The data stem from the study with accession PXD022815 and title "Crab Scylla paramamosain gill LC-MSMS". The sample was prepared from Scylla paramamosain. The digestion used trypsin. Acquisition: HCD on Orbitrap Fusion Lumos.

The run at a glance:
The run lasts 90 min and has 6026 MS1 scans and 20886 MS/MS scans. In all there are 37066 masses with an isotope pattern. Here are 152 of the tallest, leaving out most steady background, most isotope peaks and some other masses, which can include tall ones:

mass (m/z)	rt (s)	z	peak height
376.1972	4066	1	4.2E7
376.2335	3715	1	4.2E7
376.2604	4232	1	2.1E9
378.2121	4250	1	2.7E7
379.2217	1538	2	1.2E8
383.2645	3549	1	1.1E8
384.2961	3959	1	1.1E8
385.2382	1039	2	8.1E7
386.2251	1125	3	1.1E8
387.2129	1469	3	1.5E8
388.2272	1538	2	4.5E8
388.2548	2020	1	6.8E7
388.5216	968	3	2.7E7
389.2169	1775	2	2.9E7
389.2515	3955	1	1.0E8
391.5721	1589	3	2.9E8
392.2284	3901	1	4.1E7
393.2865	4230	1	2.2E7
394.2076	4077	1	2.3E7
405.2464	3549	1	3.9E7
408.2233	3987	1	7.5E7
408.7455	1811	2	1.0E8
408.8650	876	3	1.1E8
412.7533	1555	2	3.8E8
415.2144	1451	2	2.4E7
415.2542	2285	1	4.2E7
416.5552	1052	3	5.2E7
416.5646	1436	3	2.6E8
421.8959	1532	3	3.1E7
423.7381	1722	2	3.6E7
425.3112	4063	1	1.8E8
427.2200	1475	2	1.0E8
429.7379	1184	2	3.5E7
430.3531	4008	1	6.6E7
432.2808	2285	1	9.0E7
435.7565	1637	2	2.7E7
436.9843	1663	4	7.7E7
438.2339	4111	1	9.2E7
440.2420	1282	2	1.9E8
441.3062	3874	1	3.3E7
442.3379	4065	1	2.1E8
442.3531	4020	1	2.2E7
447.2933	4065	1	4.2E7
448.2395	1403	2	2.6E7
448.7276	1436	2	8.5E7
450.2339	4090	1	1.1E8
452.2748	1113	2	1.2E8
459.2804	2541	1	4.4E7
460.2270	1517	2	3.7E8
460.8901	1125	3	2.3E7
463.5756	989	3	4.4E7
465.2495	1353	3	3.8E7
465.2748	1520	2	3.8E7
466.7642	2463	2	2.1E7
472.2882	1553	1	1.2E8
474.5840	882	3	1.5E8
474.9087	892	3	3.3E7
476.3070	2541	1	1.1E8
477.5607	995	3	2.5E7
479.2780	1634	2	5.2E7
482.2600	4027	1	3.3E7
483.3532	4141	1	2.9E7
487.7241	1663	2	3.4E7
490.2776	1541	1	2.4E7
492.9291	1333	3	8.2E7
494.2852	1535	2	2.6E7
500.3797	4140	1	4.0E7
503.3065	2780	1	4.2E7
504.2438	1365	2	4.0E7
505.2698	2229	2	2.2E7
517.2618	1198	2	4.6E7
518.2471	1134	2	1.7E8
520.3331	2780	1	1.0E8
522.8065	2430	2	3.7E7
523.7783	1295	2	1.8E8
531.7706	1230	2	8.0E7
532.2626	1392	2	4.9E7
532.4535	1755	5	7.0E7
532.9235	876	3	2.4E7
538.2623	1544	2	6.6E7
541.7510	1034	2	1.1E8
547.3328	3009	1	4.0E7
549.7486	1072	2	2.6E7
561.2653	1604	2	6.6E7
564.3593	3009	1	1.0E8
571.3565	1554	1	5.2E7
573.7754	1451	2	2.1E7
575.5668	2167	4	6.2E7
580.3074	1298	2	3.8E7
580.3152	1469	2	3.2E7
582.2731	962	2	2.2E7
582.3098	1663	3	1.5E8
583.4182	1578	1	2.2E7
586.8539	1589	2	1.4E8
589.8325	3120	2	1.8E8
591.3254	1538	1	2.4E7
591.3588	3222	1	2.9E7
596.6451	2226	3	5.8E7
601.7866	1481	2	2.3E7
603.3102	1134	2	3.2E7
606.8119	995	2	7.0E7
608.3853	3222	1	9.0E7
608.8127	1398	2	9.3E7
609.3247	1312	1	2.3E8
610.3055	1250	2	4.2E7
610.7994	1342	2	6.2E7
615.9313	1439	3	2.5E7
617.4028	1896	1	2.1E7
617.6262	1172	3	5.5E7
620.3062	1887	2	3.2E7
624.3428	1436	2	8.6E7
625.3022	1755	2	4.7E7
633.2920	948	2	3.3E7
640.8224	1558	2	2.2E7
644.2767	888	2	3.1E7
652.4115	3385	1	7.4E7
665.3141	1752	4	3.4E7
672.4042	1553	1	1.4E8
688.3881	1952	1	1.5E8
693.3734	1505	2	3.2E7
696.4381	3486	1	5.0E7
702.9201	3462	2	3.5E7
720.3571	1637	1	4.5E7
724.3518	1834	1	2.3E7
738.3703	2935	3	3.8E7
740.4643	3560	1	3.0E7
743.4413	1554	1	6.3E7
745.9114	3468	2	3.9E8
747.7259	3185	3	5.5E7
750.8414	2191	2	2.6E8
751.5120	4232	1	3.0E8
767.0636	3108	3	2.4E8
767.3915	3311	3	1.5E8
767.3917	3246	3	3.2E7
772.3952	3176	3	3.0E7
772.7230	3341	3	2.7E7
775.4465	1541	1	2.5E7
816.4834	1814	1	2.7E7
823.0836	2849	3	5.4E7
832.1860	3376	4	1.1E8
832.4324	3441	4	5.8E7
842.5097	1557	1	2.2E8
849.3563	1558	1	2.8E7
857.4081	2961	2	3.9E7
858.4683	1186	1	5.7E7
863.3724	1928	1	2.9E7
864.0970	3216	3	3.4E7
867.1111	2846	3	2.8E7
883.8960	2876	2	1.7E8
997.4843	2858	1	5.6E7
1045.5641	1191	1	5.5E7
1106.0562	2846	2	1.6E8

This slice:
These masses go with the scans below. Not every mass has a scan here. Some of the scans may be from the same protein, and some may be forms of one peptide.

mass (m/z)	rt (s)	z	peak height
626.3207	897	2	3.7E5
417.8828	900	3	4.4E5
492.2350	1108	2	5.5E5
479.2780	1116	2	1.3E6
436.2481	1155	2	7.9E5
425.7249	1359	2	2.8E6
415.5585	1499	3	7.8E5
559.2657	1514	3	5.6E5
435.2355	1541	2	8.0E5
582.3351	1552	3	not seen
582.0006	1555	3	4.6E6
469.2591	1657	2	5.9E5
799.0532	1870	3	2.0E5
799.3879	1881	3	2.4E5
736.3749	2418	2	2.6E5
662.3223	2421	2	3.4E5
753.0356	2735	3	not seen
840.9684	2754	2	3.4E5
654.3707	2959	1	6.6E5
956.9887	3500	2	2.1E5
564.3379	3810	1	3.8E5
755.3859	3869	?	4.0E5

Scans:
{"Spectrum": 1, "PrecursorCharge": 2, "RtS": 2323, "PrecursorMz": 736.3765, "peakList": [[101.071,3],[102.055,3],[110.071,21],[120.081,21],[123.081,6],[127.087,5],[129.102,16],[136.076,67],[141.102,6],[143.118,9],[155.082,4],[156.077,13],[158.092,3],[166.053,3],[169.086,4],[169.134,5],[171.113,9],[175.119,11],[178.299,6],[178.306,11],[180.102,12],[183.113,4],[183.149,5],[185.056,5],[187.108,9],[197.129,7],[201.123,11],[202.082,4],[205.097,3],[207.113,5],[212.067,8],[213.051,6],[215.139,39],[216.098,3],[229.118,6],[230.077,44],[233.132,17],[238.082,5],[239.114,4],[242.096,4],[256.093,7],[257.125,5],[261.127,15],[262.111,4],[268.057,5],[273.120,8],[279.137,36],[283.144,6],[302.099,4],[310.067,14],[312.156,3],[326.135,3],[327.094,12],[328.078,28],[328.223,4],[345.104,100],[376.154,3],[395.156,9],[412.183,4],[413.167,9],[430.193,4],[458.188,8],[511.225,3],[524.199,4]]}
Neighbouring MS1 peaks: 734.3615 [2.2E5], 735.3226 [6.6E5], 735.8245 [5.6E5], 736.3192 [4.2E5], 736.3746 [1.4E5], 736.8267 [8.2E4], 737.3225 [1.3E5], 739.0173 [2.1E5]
Fragment ions: none made
Putative peptide: unknown

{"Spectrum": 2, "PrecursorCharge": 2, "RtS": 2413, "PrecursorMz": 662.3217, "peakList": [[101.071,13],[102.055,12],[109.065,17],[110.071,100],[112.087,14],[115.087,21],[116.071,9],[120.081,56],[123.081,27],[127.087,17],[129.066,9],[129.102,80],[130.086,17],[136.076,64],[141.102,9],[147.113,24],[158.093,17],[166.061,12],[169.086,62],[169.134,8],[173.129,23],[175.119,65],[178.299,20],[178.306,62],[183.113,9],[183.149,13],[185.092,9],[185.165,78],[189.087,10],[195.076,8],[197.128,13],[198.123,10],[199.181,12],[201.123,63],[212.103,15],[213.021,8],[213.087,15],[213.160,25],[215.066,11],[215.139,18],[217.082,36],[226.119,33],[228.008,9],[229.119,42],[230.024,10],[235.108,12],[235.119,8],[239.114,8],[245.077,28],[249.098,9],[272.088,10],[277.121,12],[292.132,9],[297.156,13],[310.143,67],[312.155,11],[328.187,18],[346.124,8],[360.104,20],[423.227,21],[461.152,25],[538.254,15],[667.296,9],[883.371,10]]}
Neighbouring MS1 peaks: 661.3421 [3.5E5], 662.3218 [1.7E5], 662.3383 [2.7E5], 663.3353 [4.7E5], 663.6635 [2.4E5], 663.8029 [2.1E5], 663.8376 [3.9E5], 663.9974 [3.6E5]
Fragment ions: E immonium at 102.055 | y1-H2O at 129.102 | y1-NH3 at 130.086 | y1 at 147.113 | a2 at 185.165 | b2 at 213.160 | y2-H2O at 292.132 | y2 at 310.143 | b3 at 328.187 | y3 at 423.227 | y4 at 538.254 | y5 at 667.296 | y7 at 883.371
Putative peptide: VLDITDEDLM[+31.9898]K
Reliability: 0.90
Protein: 60S acidic ribosomal protein P0 (O3P69_020150, A0AAW0TK62)

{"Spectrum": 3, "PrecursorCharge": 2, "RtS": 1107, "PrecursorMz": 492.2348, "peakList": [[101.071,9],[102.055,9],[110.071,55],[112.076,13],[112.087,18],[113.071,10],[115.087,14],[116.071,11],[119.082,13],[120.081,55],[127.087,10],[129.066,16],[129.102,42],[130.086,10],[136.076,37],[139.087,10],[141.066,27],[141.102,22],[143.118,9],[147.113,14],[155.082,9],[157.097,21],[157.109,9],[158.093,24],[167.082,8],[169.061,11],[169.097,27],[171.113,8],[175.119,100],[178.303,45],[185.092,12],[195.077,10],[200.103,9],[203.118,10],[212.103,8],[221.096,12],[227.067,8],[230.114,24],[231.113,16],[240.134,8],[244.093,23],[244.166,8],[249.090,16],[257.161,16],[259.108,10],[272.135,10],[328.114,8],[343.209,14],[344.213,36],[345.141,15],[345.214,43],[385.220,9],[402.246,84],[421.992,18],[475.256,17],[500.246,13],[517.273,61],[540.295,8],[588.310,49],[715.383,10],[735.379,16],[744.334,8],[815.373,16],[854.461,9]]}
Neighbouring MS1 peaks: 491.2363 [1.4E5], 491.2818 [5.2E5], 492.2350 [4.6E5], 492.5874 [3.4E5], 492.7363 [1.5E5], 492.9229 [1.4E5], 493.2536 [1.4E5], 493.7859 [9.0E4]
Fragment ions: none made
Putative peptide: unknown

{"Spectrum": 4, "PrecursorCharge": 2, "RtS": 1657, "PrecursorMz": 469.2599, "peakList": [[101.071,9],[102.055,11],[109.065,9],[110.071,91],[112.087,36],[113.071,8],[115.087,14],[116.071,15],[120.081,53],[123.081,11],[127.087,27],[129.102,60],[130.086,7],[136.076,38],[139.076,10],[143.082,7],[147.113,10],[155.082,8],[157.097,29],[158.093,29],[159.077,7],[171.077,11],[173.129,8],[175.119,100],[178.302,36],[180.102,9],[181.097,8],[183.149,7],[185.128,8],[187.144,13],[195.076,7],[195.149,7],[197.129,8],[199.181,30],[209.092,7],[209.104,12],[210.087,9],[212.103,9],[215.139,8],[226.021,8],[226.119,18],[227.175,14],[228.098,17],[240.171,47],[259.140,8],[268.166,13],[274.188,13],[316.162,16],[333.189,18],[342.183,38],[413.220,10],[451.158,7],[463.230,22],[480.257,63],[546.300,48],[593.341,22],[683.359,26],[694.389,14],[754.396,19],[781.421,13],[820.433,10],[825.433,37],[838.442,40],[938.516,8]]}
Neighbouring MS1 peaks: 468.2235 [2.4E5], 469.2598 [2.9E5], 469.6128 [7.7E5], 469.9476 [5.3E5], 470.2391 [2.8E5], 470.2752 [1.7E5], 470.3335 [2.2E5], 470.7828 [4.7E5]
Fragment ions: R-NH3 immonium at 112.087 | F immonium at 120.081 | a2 at 129.102 | b2 at 157.097 | y1-NH3 at 158.093 | y1 at 175.119 | b3-H2O at 226.119 | y2-NH3 at 259.140 | y3-NH3 at 316.162 | y3 at 333.189 | y4-NH3 at 463.230 | y4 at 480.257 | y5 at 593.341 | y6 at 694.389 | y7 at 781.421 | y8-H2O at 820.433 | y8 at 838.442
Putative peptide: VGSTIFGTR
Reliability: 0.99
Protein: Pyridoxal phosphate homeostasis protein (O3P69_004176, A0AAW0UFG7)

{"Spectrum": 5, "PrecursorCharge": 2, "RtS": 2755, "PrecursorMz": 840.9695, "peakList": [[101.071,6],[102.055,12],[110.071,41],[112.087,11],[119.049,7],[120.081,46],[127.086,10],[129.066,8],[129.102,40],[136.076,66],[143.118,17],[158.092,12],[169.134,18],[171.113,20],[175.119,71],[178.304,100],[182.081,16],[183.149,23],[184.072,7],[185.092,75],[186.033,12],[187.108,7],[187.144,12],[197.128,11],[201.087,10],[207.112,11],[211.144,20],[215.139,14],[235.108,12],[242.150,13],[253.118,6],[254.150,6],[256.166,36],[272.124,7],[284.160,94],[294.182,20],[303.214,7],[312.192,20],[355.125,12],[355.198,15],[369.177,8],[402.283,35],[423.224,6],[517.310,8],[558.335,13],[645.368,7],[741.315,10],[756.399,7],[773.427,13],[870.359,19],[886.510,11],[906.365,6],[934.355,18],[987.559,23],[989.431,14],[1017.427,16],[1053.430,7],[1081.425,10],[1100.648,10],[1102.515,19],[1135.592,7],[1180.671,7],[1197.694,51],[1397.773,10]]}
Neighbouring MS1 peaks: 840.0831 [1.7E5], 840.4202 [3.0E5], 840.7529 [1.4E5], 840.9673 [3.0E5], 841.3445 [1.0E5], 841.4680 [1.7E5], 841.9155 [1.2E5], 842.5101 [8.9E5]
Fragment ions: Q immonium at 101.071 | E immonium at 102.055 | R-NH3 immonium at 112.087 | y1-NH3 at 158.092 | y1 at 175.119 | b2 at 185.092 | internal-AVA at 242.150 | a3 at 256.166 | b3 at 284.160 | internal-PLT-H2O at 294.182 | y2 at 303.214 | internal-PLT at 312.192 | b4 at 355.198 | y3 at 402.283 | y4 at 517.310 | y5 at 645.368 | y6-NH3 at 756.399 | y6 at 773.427 | y7 at 886.510 | y8 at 987.559 | y9 at 1100.648 | y10-NH3 at 1180.671 | y10 at 1197.694 | y12 at 1397.773
Putative peptide: [+42.0106]-AAVAEPLTLQQDVKR
Reliability: 0.99
Protein: Protein lin-7 homolog (O3P69_008617, A0AAW0SMT0)

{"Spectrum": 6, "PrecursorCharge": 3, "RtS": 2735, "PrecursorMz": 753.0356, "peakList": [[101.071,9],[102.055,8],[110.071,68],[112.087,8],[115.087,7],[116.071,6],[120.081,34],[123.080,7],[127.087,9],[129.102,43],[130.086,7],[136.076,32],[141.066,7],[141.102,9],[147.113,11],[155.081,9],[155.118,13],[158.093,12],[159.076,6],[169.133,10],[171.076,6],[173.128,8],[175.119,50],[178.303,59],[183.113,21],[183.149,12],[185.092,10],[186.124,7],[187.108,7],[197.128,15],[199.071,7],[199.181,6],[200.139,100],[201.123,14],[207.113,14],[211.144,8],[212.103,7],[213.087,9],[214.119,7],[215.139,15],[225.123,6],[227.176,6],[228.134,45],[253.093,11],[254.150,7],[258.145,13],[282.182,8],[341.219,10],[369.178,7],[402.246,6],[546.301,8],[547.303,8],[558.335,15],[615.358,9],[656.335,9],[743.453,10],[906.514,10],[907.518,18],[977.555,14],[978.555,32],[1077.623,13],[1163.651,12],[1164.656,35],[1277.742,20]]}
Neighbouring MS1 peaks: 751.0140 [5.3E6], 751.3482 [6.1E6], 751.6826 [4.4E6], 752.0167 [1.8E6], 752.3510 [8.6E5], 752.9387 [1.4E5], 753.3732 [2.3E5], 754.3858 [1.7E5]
Fragment ions: none made
Putative peptide: unassigned
Seems to contain ions of: NLLSVAYKNVVGAR, charge 2, m/z 752.43; its peaks: y1 at 175.119 | b2 at 228.134 | b3 at 341.219 | y4 at 402.246 | y6 at 615.358 | y7 at 743.453 | y8 at 906.514 | y9 at 977.555 | y11 at 1163.651

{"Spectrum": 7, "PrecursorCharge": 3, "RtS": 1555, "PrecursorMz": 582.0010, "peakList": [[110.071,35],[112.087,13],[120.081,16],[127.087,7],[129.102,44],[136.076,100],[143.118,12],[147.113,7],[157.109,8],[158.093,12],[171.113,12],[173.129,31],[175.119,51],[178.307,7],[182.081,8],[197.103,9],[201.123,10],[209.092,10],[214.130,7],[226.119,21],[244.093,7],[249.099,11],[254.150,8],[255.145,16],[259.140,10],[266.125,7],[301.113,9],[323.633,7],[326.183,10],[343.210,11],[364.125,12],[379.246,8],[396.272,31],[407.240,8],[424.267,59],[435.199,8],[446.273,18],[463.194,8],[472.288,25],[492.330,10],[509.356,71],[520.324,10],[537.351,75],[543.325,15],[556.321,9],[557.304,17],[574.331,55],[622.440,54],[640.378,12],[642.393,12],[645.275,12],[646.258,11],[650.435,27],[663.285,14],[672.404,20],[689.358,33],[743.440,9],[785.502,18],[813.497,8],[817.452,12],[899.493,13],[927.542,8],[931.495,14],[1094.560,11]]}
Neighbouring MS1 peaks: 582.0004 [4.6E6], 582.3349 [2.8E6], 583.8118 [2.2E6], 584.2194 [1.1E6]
Fragment ions: R-NH3 immonium at 112.087 | Y immonium at 136.076 | internal-GL-CO at 143.118 | y1-H2O at 157.109 | y1-NH3 at 158.093 | internal-GL at 171.113 | y1 at 175.119 | b2-NH3 at 197.103 | b2 at 214.130 | internal-DQ at 244.093 | y2-NH3 at 259.140 | internal-DQG at 301.113 | a4 at 396.272 | b4-NH3 at 407.240 | b4 at 424.267 | y4 at 446.273 | a5 at 509.356 | b5-NH3 at 520.324 | b5 at 537.351 | y5-H2O at 556.321 | y5-NH3 at 557.304 | y5 at 574.331 | a6 at 622.440 | b6 at 650.435 | y6 at 689.358 | a7 at 785.502 | b7 at 813.497 | y7 at 817.452 | b8 at 927.542 | y8 at 931.495 | y9 at 1094.560
Putative peptide: RGPLIIYNKDQGLTR
Reliability: 0.99
Protein: Large ribosomal subunit protein uL4 C-terminal domain-containing protein (O3P69_004370, A0AAW0UD84)

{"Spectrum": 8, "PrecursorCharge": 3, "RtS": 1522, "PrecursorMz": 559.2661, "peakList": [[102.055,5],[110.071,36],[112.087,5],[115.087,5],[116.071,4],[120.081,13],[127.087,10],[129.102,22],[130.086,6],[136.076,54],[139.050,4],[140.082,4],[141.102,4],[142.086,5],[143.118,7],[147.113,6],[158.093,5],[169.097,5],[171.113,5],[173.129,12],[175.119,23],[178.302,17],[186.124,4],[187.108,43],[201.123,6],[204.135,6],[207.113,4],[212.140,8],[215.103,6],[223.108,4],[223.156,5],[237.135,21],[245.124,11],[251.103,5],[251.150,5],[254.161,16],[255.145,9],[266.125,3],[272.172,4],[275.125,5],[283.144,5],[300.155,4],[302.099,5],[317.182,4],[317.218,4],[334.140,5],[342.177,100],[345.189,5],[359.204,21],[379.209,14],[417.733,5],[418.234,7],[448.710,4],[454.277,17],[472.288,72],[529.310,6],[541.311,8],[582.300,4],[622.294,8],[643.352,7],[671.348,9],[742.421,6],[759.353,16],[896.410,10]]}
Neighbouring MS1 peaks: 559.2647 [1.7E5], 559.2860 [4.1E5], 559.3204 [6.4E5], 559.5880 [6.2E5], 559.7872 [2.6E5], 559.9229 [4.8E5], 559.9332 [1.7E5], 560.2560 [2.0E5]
Fragment ions: H immonium at 110.071 | R-NH3 immonium at 112.087 | F immonium at 120.081 | Y immonium at 136.076 | y1-NH3 at 158.093 | y1 at 175.119 | a2 at 187.108 | b2 at 215.103 | y3 at 379.209 | y7 2+ at 448.710 | y5 at 622.294 | y6 at 759.353 | y7 at 896.410
Putative peptide: DVTSYTLHHQDGFR
Reliability: 0.90
Protein: AAA+ ATPase domain-containing protein (O3P69_001483, A0AAW0UXR1)

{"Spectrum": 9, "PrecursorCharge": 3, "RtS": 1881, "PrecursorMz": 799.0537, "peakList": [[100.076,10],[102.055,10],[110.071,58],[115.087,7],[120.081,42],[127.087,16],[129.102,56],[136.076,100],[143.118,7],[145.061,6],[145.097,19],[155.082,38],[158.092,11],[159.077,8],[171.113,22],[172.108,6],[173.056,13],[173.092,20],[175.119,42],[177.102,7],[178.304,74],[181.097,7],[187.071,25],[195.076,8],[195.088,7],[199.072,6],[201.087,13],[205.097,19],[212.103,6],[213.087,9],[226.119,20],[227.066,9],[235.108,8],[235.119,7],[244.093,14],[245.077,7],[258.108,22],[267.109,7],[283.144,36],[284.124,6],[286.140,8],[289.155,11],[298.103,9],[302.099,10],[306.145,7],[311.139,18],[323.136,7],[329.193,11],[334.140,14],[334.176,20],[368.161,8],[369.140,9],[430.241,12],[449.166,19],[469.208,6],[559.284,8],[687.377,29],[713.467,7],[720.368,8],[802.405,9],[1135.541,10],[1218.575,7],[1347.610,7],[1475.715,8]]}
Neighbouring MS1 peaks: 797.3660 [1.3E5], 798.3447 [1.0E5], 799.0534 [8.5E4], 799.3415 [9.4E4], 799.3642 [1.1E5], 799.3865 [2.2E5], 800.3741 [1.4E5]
Fragment ions: E immonium at 102.055 | F immonium at 120.081 | a2 at 145.097 | b2-H2O at 155.082 | y1-NH3 at 158.092 | b2 at 173.092 | y1 at 175.119 | b3-H2O at 226.119 | internal-AEG at 258.108 | y3 at 329.193 | internal-GFE at 334.140 | y4 at 430.241 | internal-GFED at 449.166 | y5 at 559.284 | y6 at 687.377 | y7 at 802.405 | y10 at 1135.541 | y11-CH4SO at 1218.575 | y12-CH4SO at 1347.610 | y13-CH4SO at 1475.715
Putative peptide: ATAEGEALLKEM[+15.9949]GFEDKETPGR
Reliability: 0.90
Protein: Uncharacterized protein (O3P69_004959, A0AAW0U967)

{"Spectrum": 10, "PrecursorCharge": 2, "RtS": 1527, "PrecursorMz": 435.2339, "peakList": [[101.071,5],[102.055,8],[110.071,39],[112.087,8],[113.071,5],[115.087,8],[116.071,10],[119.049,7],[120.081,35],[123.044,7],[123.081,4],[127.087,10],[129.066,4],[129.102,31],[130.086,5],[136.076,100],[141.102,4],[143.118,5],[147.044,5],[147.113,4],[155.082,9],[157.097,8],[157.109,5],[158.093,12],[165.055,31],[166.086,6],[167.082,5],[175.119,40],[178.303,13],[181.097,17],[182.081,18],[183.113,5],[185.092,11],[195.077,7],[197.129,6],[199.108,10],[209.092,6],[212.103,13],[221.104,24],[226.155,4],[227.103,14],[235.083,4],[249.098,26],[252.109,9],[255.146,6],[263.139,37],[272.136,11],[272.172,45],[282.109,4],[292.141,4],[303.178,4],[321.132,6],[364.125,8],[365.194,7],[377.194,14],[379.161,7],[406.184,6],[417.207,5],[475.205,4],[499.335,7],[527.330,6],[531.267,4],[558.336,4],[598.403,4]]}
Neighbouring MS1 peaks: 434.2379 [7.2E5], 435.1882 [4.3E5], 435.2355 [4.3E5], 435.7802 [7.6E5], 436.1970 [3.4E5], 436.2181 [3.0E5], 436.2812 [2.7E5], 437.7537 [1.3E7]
Fragment ions: none made
Putative peptide: none found

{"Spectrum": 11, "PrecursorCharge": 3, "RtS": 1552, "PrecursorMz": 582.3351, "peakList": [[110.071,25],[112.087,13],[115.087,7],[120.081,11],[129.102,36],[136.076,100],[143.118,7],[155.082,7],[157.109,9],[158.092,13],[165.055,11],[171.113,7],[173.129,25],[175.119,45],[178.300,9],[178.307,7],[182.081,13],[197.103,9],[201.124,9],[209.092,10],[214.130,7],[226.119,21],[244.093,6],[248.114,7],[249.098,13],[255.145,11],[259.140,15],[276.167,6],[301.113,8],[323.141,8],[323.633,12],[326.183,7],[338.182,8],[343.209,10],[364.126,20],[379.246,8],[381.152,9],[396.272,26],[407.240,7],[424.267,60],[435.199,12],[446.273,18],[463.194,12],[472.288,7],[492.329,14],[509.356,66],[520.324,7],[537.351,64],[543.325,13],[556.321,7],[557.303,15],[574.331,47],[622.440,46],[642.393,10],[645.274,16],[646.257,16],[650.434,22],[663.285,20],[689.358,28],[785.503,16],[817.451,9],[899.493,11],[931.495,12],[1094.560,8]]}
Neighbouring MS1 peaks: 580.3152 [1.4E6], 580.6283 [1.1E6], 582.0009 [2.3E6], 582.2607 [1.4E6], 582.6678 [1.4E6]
Fragment ions: R-NH3 immonium at 112.087 | Y immonium at 136.076 | internal-GL-CO at 143.118 | internal-GP at 155.082 | y1-H2O at 157.109 | y1-NH3 at 158.092 | internal-GL at 171.113 | y1 at 175.119 | b2-NH3 at 197.103 | b2 at 214.130 | internal-DQ at 244.093 | y2-NH3 at 259.140 | y2 at 276.167 | internal-DQG at 301.113 | a4 at 396.272 | b4-NH3 at 407.240 | b4 at 424.267 | y4 at 446.273 | a5 at 509.356 | b5-NH3 at 520.324 | b5 at 537.351 | y5-H2O at 556.321 | y5-NH3 at 557.303 | y5 at 574.331 | a6 at 622.440 | b6 at 650.434 | y6 at 689.358 | y7 at 817.451 | y8 at 931.495 | y9 at 1094.560
Putative peptide: RGPLIIYNKDQGLTR selected as M+1
Reliability: 0.99
Protein: Large ribosomal subunit protein uL4 C-terminal domain-containing protein (O3P69_004370, A0AAW0UD84)

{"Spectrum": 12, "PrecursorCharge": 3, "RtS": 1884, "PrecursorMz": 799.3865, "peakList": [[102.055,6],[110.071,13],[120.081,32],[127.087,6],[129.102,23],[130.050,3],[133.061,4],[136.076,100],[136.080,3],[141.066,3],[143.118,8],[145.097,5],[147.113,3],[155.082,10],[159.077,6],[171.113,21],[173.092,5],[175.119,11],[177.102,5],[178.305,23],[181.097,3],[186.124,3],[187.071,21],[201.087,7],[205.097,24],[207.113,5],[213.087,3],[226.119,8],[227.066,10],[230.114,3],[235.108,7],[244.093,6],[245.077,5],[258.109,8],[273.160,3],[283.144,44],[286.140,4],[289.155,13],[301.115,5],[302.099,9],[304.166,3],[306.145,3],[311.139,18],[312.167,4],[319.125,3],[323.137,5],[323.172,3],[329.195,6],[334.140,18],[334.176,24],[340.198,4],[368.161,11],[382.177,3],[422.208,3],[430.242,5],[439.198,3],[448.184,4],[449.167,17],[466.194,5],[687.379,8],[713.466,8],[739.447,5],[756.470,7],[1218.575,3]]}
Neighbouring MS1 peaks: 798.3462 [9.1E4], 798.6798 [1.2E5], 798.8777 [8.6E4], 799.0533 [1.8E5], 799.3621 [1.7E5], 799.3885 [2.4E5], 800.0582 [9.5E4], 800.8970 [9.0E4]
Fragment ions: E immonium at 102.055 | F immonium at 120.081 | a2 at 145.097 | b2-H2O at 155.082 | b2 at 173.092 | y1 at 175.119 | y4-NH3 2+ at 207.113 | b3-H2O at 226.119 | y3-NH3 at 312.167 | y3 at 329.195 | y4 at 430.242 | y6 at 687.379 | y11-CH4SO at 1218.575
Putative peptide: ATAEGEALLKEM[+15.9949]GFEDKETPGR selected as M+1
Reliability: 0.60
Protein: Uncharacterized protein (O3P69_004959, A0AAW0U967), if the peptide is right

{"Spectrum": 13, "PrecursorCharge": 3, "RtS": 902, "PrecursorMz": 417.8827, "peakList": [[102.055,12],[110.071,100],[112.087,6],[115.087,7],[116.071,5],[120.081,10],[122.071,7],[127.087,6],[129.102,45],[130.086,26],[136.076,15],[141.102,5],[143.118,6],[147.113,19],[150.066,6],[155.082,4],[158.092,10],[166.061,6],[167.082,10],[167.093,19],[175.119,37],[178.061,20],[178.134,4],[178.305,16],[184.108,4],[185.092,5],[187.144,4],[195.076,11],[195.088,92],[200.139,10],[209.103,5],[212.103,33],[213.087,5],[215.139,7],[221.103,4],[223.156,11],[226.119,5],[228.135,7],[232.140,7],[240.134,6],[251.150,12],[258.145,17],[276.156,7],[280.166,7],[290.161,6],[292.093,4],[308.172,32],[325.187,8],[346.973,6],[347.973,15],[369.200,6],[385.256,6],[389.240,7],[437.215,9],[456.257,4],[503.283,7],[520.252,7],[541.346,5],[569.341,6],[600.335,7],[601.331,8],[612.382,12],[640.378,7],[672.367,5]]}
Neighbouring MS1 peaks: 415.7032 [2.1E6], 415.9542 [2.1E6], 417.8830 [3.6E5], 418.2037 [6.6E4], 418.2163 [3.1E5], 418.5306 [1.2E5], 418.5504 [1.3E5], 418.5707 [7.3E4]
Fragment ions: E immonium at 102.055 | H immonium at 110.071 | y1-H2O at 129.102 | y1-NH3 at 130.086 | y1 at 147.113 | a2 at 167.093 | internal-NP-CO at 184.108 | b2 at 195.088 | internal-NL-CO at 200.139 | internal-NP at 212.103 | internal-HL-CO at 223.156 | internal-NL at 228.135 | internal-HL at 251.150 | y2-H2O at 258.145 | y2 at 276.156 | b3-H2O at 290.161 | b3 at 308.172 | internal-PNL at 325.187 | y3 at 389.240 | b4 at 437.215 | y4 at 503.283 | b5-H2O at 520.252 | y5 at 600.335
Putative peptide: GHLETNPNLEK
Reliability: 0.99
Protein: 60S acidic ribosomal protein P0 (O3P69_020150, A0AAW0TK62)

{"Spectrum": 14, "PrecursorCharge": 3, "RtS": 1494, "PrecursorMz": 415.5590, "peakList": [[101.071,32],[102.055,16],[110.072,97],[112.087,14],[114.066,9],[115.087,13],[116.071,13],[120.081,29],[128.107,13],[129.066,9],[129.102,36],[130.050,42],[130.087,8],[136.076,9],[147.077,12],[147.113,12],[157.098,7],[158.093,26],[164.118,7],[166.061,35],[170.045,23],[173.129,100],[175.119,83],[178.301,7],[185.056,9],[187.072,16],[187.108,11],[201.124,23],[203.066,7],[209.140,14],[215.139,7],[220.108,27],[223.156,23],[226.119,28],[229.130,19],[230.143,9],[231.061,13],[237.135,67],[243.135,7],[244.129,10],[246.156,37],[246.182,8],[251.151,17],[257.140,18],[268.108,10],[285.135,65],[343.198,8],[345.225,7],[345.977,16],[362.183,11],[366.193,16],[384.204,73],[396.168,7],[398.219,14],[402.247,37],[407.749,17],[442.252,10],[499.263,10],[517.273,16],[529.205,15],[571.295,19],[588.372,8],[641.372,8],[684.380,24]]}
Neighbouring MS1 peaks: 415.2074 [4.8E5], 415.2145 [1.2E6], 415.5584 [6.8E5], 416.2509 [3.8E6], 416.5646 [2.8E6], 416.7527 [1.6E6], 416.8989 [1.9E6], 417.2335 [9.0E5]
Fragment ions: Q immonium at 101.071 | E immonium at 102.055 | R-NH3 immonium at 112.087 | y1-NH3 at 158.093 | a2 at 173.129 | y1 at 175.119 | b2 at 201.124 | y3 2+ at 230.143 | y6 2+ at 407.749 | y3-NH3 at 442.252 | y4-NH3 at 571.295 | y5-NH3 at 684.380
Putative peptide: TVDDILEQRR
Reliability: 0.90
Protein: EGF-like domain-containing protein (O3P69_001466, A0AAW0UXX4)

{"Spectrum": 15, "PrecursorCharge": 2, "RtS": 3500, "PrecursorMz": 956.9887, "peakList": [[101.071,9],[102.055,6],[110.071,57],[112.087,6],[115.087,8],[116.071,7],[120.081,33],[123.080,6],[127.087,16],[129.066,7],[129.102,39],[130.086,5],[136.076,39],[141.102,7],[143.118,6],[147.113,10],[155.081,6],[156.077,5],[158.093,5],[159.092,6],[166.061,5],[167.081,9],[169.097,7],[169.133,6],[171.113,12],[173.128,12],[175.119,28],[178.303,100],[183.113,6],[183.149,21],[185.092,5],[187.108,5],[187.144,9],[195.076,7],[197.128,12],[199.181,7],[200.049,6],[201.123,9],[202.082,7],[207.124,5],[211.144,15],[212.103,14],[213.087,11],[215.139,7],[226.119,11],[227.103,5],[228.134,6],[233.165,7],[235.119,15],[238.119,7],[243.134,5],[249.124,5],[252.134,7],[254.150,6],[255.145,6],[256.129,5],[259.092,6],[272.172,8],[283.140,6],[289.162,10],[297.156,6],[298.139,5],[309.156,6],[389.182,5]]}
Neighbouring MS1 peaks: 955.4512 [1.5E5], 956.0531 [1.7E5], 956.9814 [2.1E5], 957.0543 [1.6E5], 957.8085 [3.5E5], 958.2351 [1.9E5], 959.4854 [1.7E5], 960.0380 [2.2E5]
Fragment ions: none made
Putative peptide: unassigned

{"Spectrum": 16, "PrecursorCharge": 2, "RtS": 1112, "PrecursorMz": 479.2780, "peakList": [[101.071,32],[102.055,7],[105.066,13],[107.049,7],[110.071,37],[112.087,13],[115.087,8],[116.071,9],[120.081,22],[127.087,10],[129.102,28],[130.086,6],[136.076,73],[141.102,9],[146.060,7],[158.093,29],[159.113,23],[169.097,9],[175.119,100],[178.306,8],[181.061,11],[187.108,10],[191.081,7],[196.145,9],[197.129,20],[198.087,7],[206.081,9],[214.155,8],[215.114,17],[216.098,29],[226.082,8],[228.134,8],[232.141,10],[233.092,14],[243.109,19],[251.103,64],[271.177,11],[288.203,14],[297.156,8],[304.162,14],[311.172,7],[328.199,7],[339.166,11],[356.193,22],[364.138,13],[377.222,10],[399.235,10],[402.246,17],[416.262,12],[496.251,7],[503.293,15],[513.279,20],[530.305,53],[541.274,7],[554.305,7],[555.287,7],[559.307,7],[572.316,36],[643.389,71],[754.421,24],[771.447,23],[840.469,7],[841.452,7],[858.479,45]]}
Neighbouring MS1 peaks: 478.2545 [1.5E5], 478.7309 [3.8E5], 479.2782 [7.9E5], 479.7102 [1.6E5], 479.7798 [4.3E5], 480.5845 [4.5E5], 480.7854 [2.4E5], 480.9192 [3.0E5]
Fragment ions: Q immonium at 101.071 | R-NH3 immonium at 112.087 | y1-NH3 at 158.093 | a2 at 159.113 | b2-H2O at 169.097 | y1 at 175.119 | b2 at 187.108 | y2-NH3 at 271.177 | y2 at 288.203 | b3-H2O at 297.156 | internal-QLN at 356.193 | y3-NH3 at 399.235 | y3 at 416.262 | y4-NH3 at 513.279 | y4 at 530.305 | y5 at 643.389 | y6-NH3 at 754.421 | y6 at 771.447 | y7-H2O at 840.469 | y7-NH3 at 841.452 | y7 at 858.479
Putative peptide: VSQLNQIR
Reliability: 0.99
Protein: AAA+ ATPase domain-containing protein (O3P69_001483, A0AAW0UXR1)

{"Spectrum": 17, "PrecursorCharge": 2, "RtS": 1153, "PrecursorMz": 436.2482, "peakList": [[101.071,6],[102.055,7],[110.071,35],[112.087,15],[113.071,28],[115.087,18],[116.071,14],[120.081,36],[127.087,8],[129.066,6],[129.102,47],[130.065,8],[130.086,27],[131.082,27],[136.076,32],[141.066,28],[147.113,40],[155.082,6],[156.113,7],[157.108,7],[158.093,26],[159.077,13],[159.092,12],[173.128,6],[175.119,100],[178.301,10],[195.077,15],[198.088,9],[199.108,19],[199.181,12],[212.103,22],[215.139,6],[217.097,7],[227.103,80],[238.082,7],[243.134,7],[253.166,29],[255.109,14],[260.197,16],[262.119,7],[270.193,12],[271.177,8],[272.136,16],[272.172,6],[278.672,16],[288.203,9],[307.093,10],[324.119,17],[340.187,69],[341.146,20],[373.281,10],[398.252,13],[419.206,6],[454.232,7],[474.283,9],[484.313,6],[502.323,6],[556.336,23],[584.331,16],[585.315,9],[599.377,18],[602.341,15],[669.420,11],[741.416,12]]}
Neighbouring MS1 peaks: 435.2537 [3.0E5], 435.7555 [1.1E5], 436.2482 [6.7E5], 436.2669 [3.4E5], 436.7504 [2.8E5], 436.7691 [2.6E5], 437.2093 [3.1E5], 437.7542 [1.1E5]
Fragment ions: E immonium at 102.055 | y1-H2O at 129.102 | y1-NH3 at 130.086 | a2 at 131.082 | b2-H2O at 141.066 | y1 at 147.113 | b2 at 159.077 | b3-H2O at 255.109 | y2 at 260.197 | y3 at 373.281 | y4-H2O at 484.313 | y4 at 502.323 | y5 at 599.377
Putative peptide: GTNPELIK
Reliability: 0.99
Protein: SHSP domain-containing protein (O3P69_002130, A0AAW0V4Z8)

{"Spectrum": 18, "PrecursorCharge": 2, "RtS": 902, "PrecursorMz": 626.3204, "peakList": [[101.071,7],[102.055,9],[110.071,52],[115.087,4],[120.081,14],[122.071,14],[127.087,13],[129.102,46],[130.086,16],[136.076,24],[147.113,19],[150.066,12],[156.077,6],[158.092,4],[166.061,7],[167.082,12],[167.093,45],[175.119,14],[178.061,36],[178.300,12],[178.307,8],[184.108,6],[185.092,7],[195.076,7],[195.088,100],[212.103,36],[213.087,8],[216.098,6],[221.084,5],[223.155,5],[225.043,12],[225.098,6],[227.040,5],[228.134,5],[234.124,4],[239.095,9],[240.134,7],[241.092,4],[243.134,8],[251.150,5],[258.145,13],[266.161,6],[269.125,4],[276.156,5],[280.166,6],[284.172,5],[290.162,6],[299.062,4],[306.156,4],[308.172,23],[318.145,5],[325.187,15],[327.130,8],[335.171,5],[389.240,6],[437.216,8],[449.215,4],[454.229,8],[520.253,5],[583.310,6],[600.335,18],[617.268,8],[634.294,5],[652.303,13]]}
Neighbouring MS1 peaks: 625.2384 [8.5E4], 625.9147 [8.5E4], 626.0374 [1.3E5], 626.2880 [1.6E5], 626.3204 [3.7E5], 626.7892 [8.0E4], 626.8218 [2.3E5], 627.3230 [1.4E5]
Same neutral mass as scan 13, in a different charge state and at about the same time. The peaks in common include scan 13's b2, b3, b4, y1, y2, y3 and y5.
Fragment ions: E immonium at 102.055 | H immonium at 110.071 | y1-H2O at 129.102 | y1-NH3 at 130.086 | y1 at 147.113 | a2 at 167.093 | internal-NP-CO at 184.108 | b2 at 195.088 | internal-NP at 212.103 | internal-TN at 216.098 | internal-HL-CO at 223.155 | internal-NL at 228.134 | internal-LE at 243.134 | internal-HL at 251.150 | y2-H2O at 258.145 | y2 at 276.156 | b3-H2O at 290.162 | b3 at 308.172 | b6-NH3 2+ at 318.145 | internal-PNL at 325.187 | y3 at 389.240 | b4 at 437.216 | internal-PNLE at 454.229 | b5-H2O at 520.253 | y5-NH3 at 583.310 | y5 at 600.335 | b6-H2O at 634.294 | b6 at 652.303
Putative peptide: GHLETNPNLEK
Reliability: 0.99
Protein: 60S acidic ribosomal protein P0 (O3P69_020150, A0AAW0TK62)

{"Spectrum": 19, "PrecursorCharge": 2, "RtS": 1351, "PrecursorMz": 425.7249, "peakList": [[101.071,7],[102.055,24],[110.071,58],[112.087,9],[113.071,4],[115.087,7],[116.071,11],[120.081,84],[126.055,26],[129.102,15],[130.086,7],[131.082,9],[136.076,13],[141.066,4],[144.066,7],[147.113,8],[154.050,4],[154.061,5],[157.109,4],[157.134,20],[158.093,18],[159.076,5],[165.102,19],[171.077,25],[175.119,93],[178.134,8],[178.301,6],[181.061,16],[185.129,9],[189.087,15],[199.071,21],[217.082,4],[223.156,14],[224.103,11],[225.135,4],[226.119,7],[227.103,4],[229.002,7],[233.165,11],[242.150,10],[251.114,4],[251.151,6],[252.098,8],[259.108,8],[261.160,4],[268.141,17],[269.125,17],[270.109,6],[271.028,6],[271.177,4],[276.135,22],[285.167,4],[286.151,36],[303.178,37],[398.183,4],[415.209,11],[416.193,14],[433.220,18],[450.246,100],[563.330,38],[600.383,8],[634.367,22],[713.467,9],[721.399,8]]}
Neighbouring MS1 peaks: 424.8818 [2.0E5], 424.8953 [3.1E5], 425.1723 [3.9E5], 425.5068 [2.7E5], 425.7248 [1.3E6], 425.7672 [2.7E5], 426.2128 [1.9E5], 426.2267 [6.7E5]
Fragment ions: Q immonium at 101.071 | a1 at 102.055 | R-NH3 immonium at 112.087 | F immonium at 120.081 | internal-SA-CO at 131.082 | internal-SA-H2O at 141.066 | y1-H2O at 157.109 | internal-AL-CO at 157.134 | y1-NH3 at 158.093 | internal-SA at 159.076 | y1 at 175.119 | internal-AL at 185.129 | a2 at 189.087 | b2-H2O at 199.071 | b2 at 217.082 | internal-LF-CO at 233.165 | internal-LF at 261.160 | b3-H2O at 270.109 | internal-FQ at 276.135 | y2-H2O at 285.167 | y2-NH3 at 286.151 | y2 at 303.178 | y3-NH3 at 433.220 | y3 at 450.246 | y4 at 563.330 | y5 at 634.367 | y6 at 721.399
Putative peptide: ESALFQR
Reliability: 0.98
Protein: SHSP domain-containing protein (O3P69_002130, A0AAW0V4Z8)

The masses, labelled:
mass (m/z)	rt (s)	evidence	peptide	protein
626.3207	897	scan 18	GHLETNPNLEK	60S acidic ribosomal protein P0 (A0AAW0TK62)
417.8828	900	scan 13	GHLETNPNLEK	60S acidic ribosomal protein P0 (A0AAW0TK62)
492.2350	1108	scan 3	no label	-
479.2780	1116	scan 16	VSQLNQIR	AAA+ ATPase domain-containing protein (A0AAW0UXR1)
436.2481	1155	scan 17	GTNPELIK	SHSP domain-containing protein (A0AAW0V4Z8)
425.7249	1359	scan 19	ESALFQR	SHSP domain-containing protein (A0AAW0V4Z8)
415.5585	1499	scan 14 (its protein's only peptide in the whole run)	TVDDILEQRR	EGF-like domain-containing protein (A0AAW0UXX4) (rests on one peptide)
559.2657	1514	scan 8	DVTSYTLHHQDGFR	AAA+ ATPase domain-containing protein (A0AAW0UXR1)
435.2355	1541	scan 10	no label	-
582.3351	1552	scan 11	RGPLIIYNKDQGLTR selected as M+1	Large ribosomal subunit protein uL4 C-terminal domain-containing protein (A0AAW0UD84)
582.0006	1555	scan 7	RGPLIIYNKDQGLTR	Large ribosomal subunit protein uL4 C-terminal domain-containing protein (A0AAW0UD84)
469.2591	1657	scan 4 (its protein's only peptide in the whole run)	VGSTIFGTR	Pyridoxal phosphate homeostasis protein (A0AAW0UFG7) (rests on one peptide)
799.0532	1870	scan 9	ATAEGEALLKEM[+15.9949]GFEDKETPGR	Uncharacterized protein (A0AAW0U967)
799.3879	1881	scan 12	ATAEGEALLKEM[+15.9949]GFEDKETPGR selected as M+1 (uncertain)	Uncharacterized protein (A0AAW0U967), if the peptide is right
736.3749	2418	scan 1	no label	-
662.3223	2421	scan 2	VLDITDEDLM[+31.9898]K	60S acidic ribosomal protein P0 (A0AAW0TK62)
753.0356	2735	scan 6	no label	-
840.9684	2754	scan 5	[+42.0106]-AAVAEPLTLQQDVKR	Protein lin-7 homolog (A0AAW0SMT0)
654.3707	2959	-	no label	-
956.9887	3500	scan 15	no label	-
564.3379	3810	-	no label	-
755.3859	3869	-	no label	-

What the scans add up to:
- Scans 2, 13 and 18: 2 peptides of 60S acidic ribosomal protein P0 (O3P69_020150, A0AAW0TK62). These scans cover residues 67-77 and 203-213 of its 314 residues.
- Scans 8 and 16: 2 peptides of AAA+ ATPase domain-containing protein (O3P69_001483, A0AAW0UXR1). These scans cover residues 167-180 and 1232-1239 of its 1266 residues.
- Scans 17 and 19: 2 peptides of SHSP domain-containing protein (O3P69_002130, A0AAW0V4Z8). These scans cover residues 50-56 and 179-186 of its 217 residues.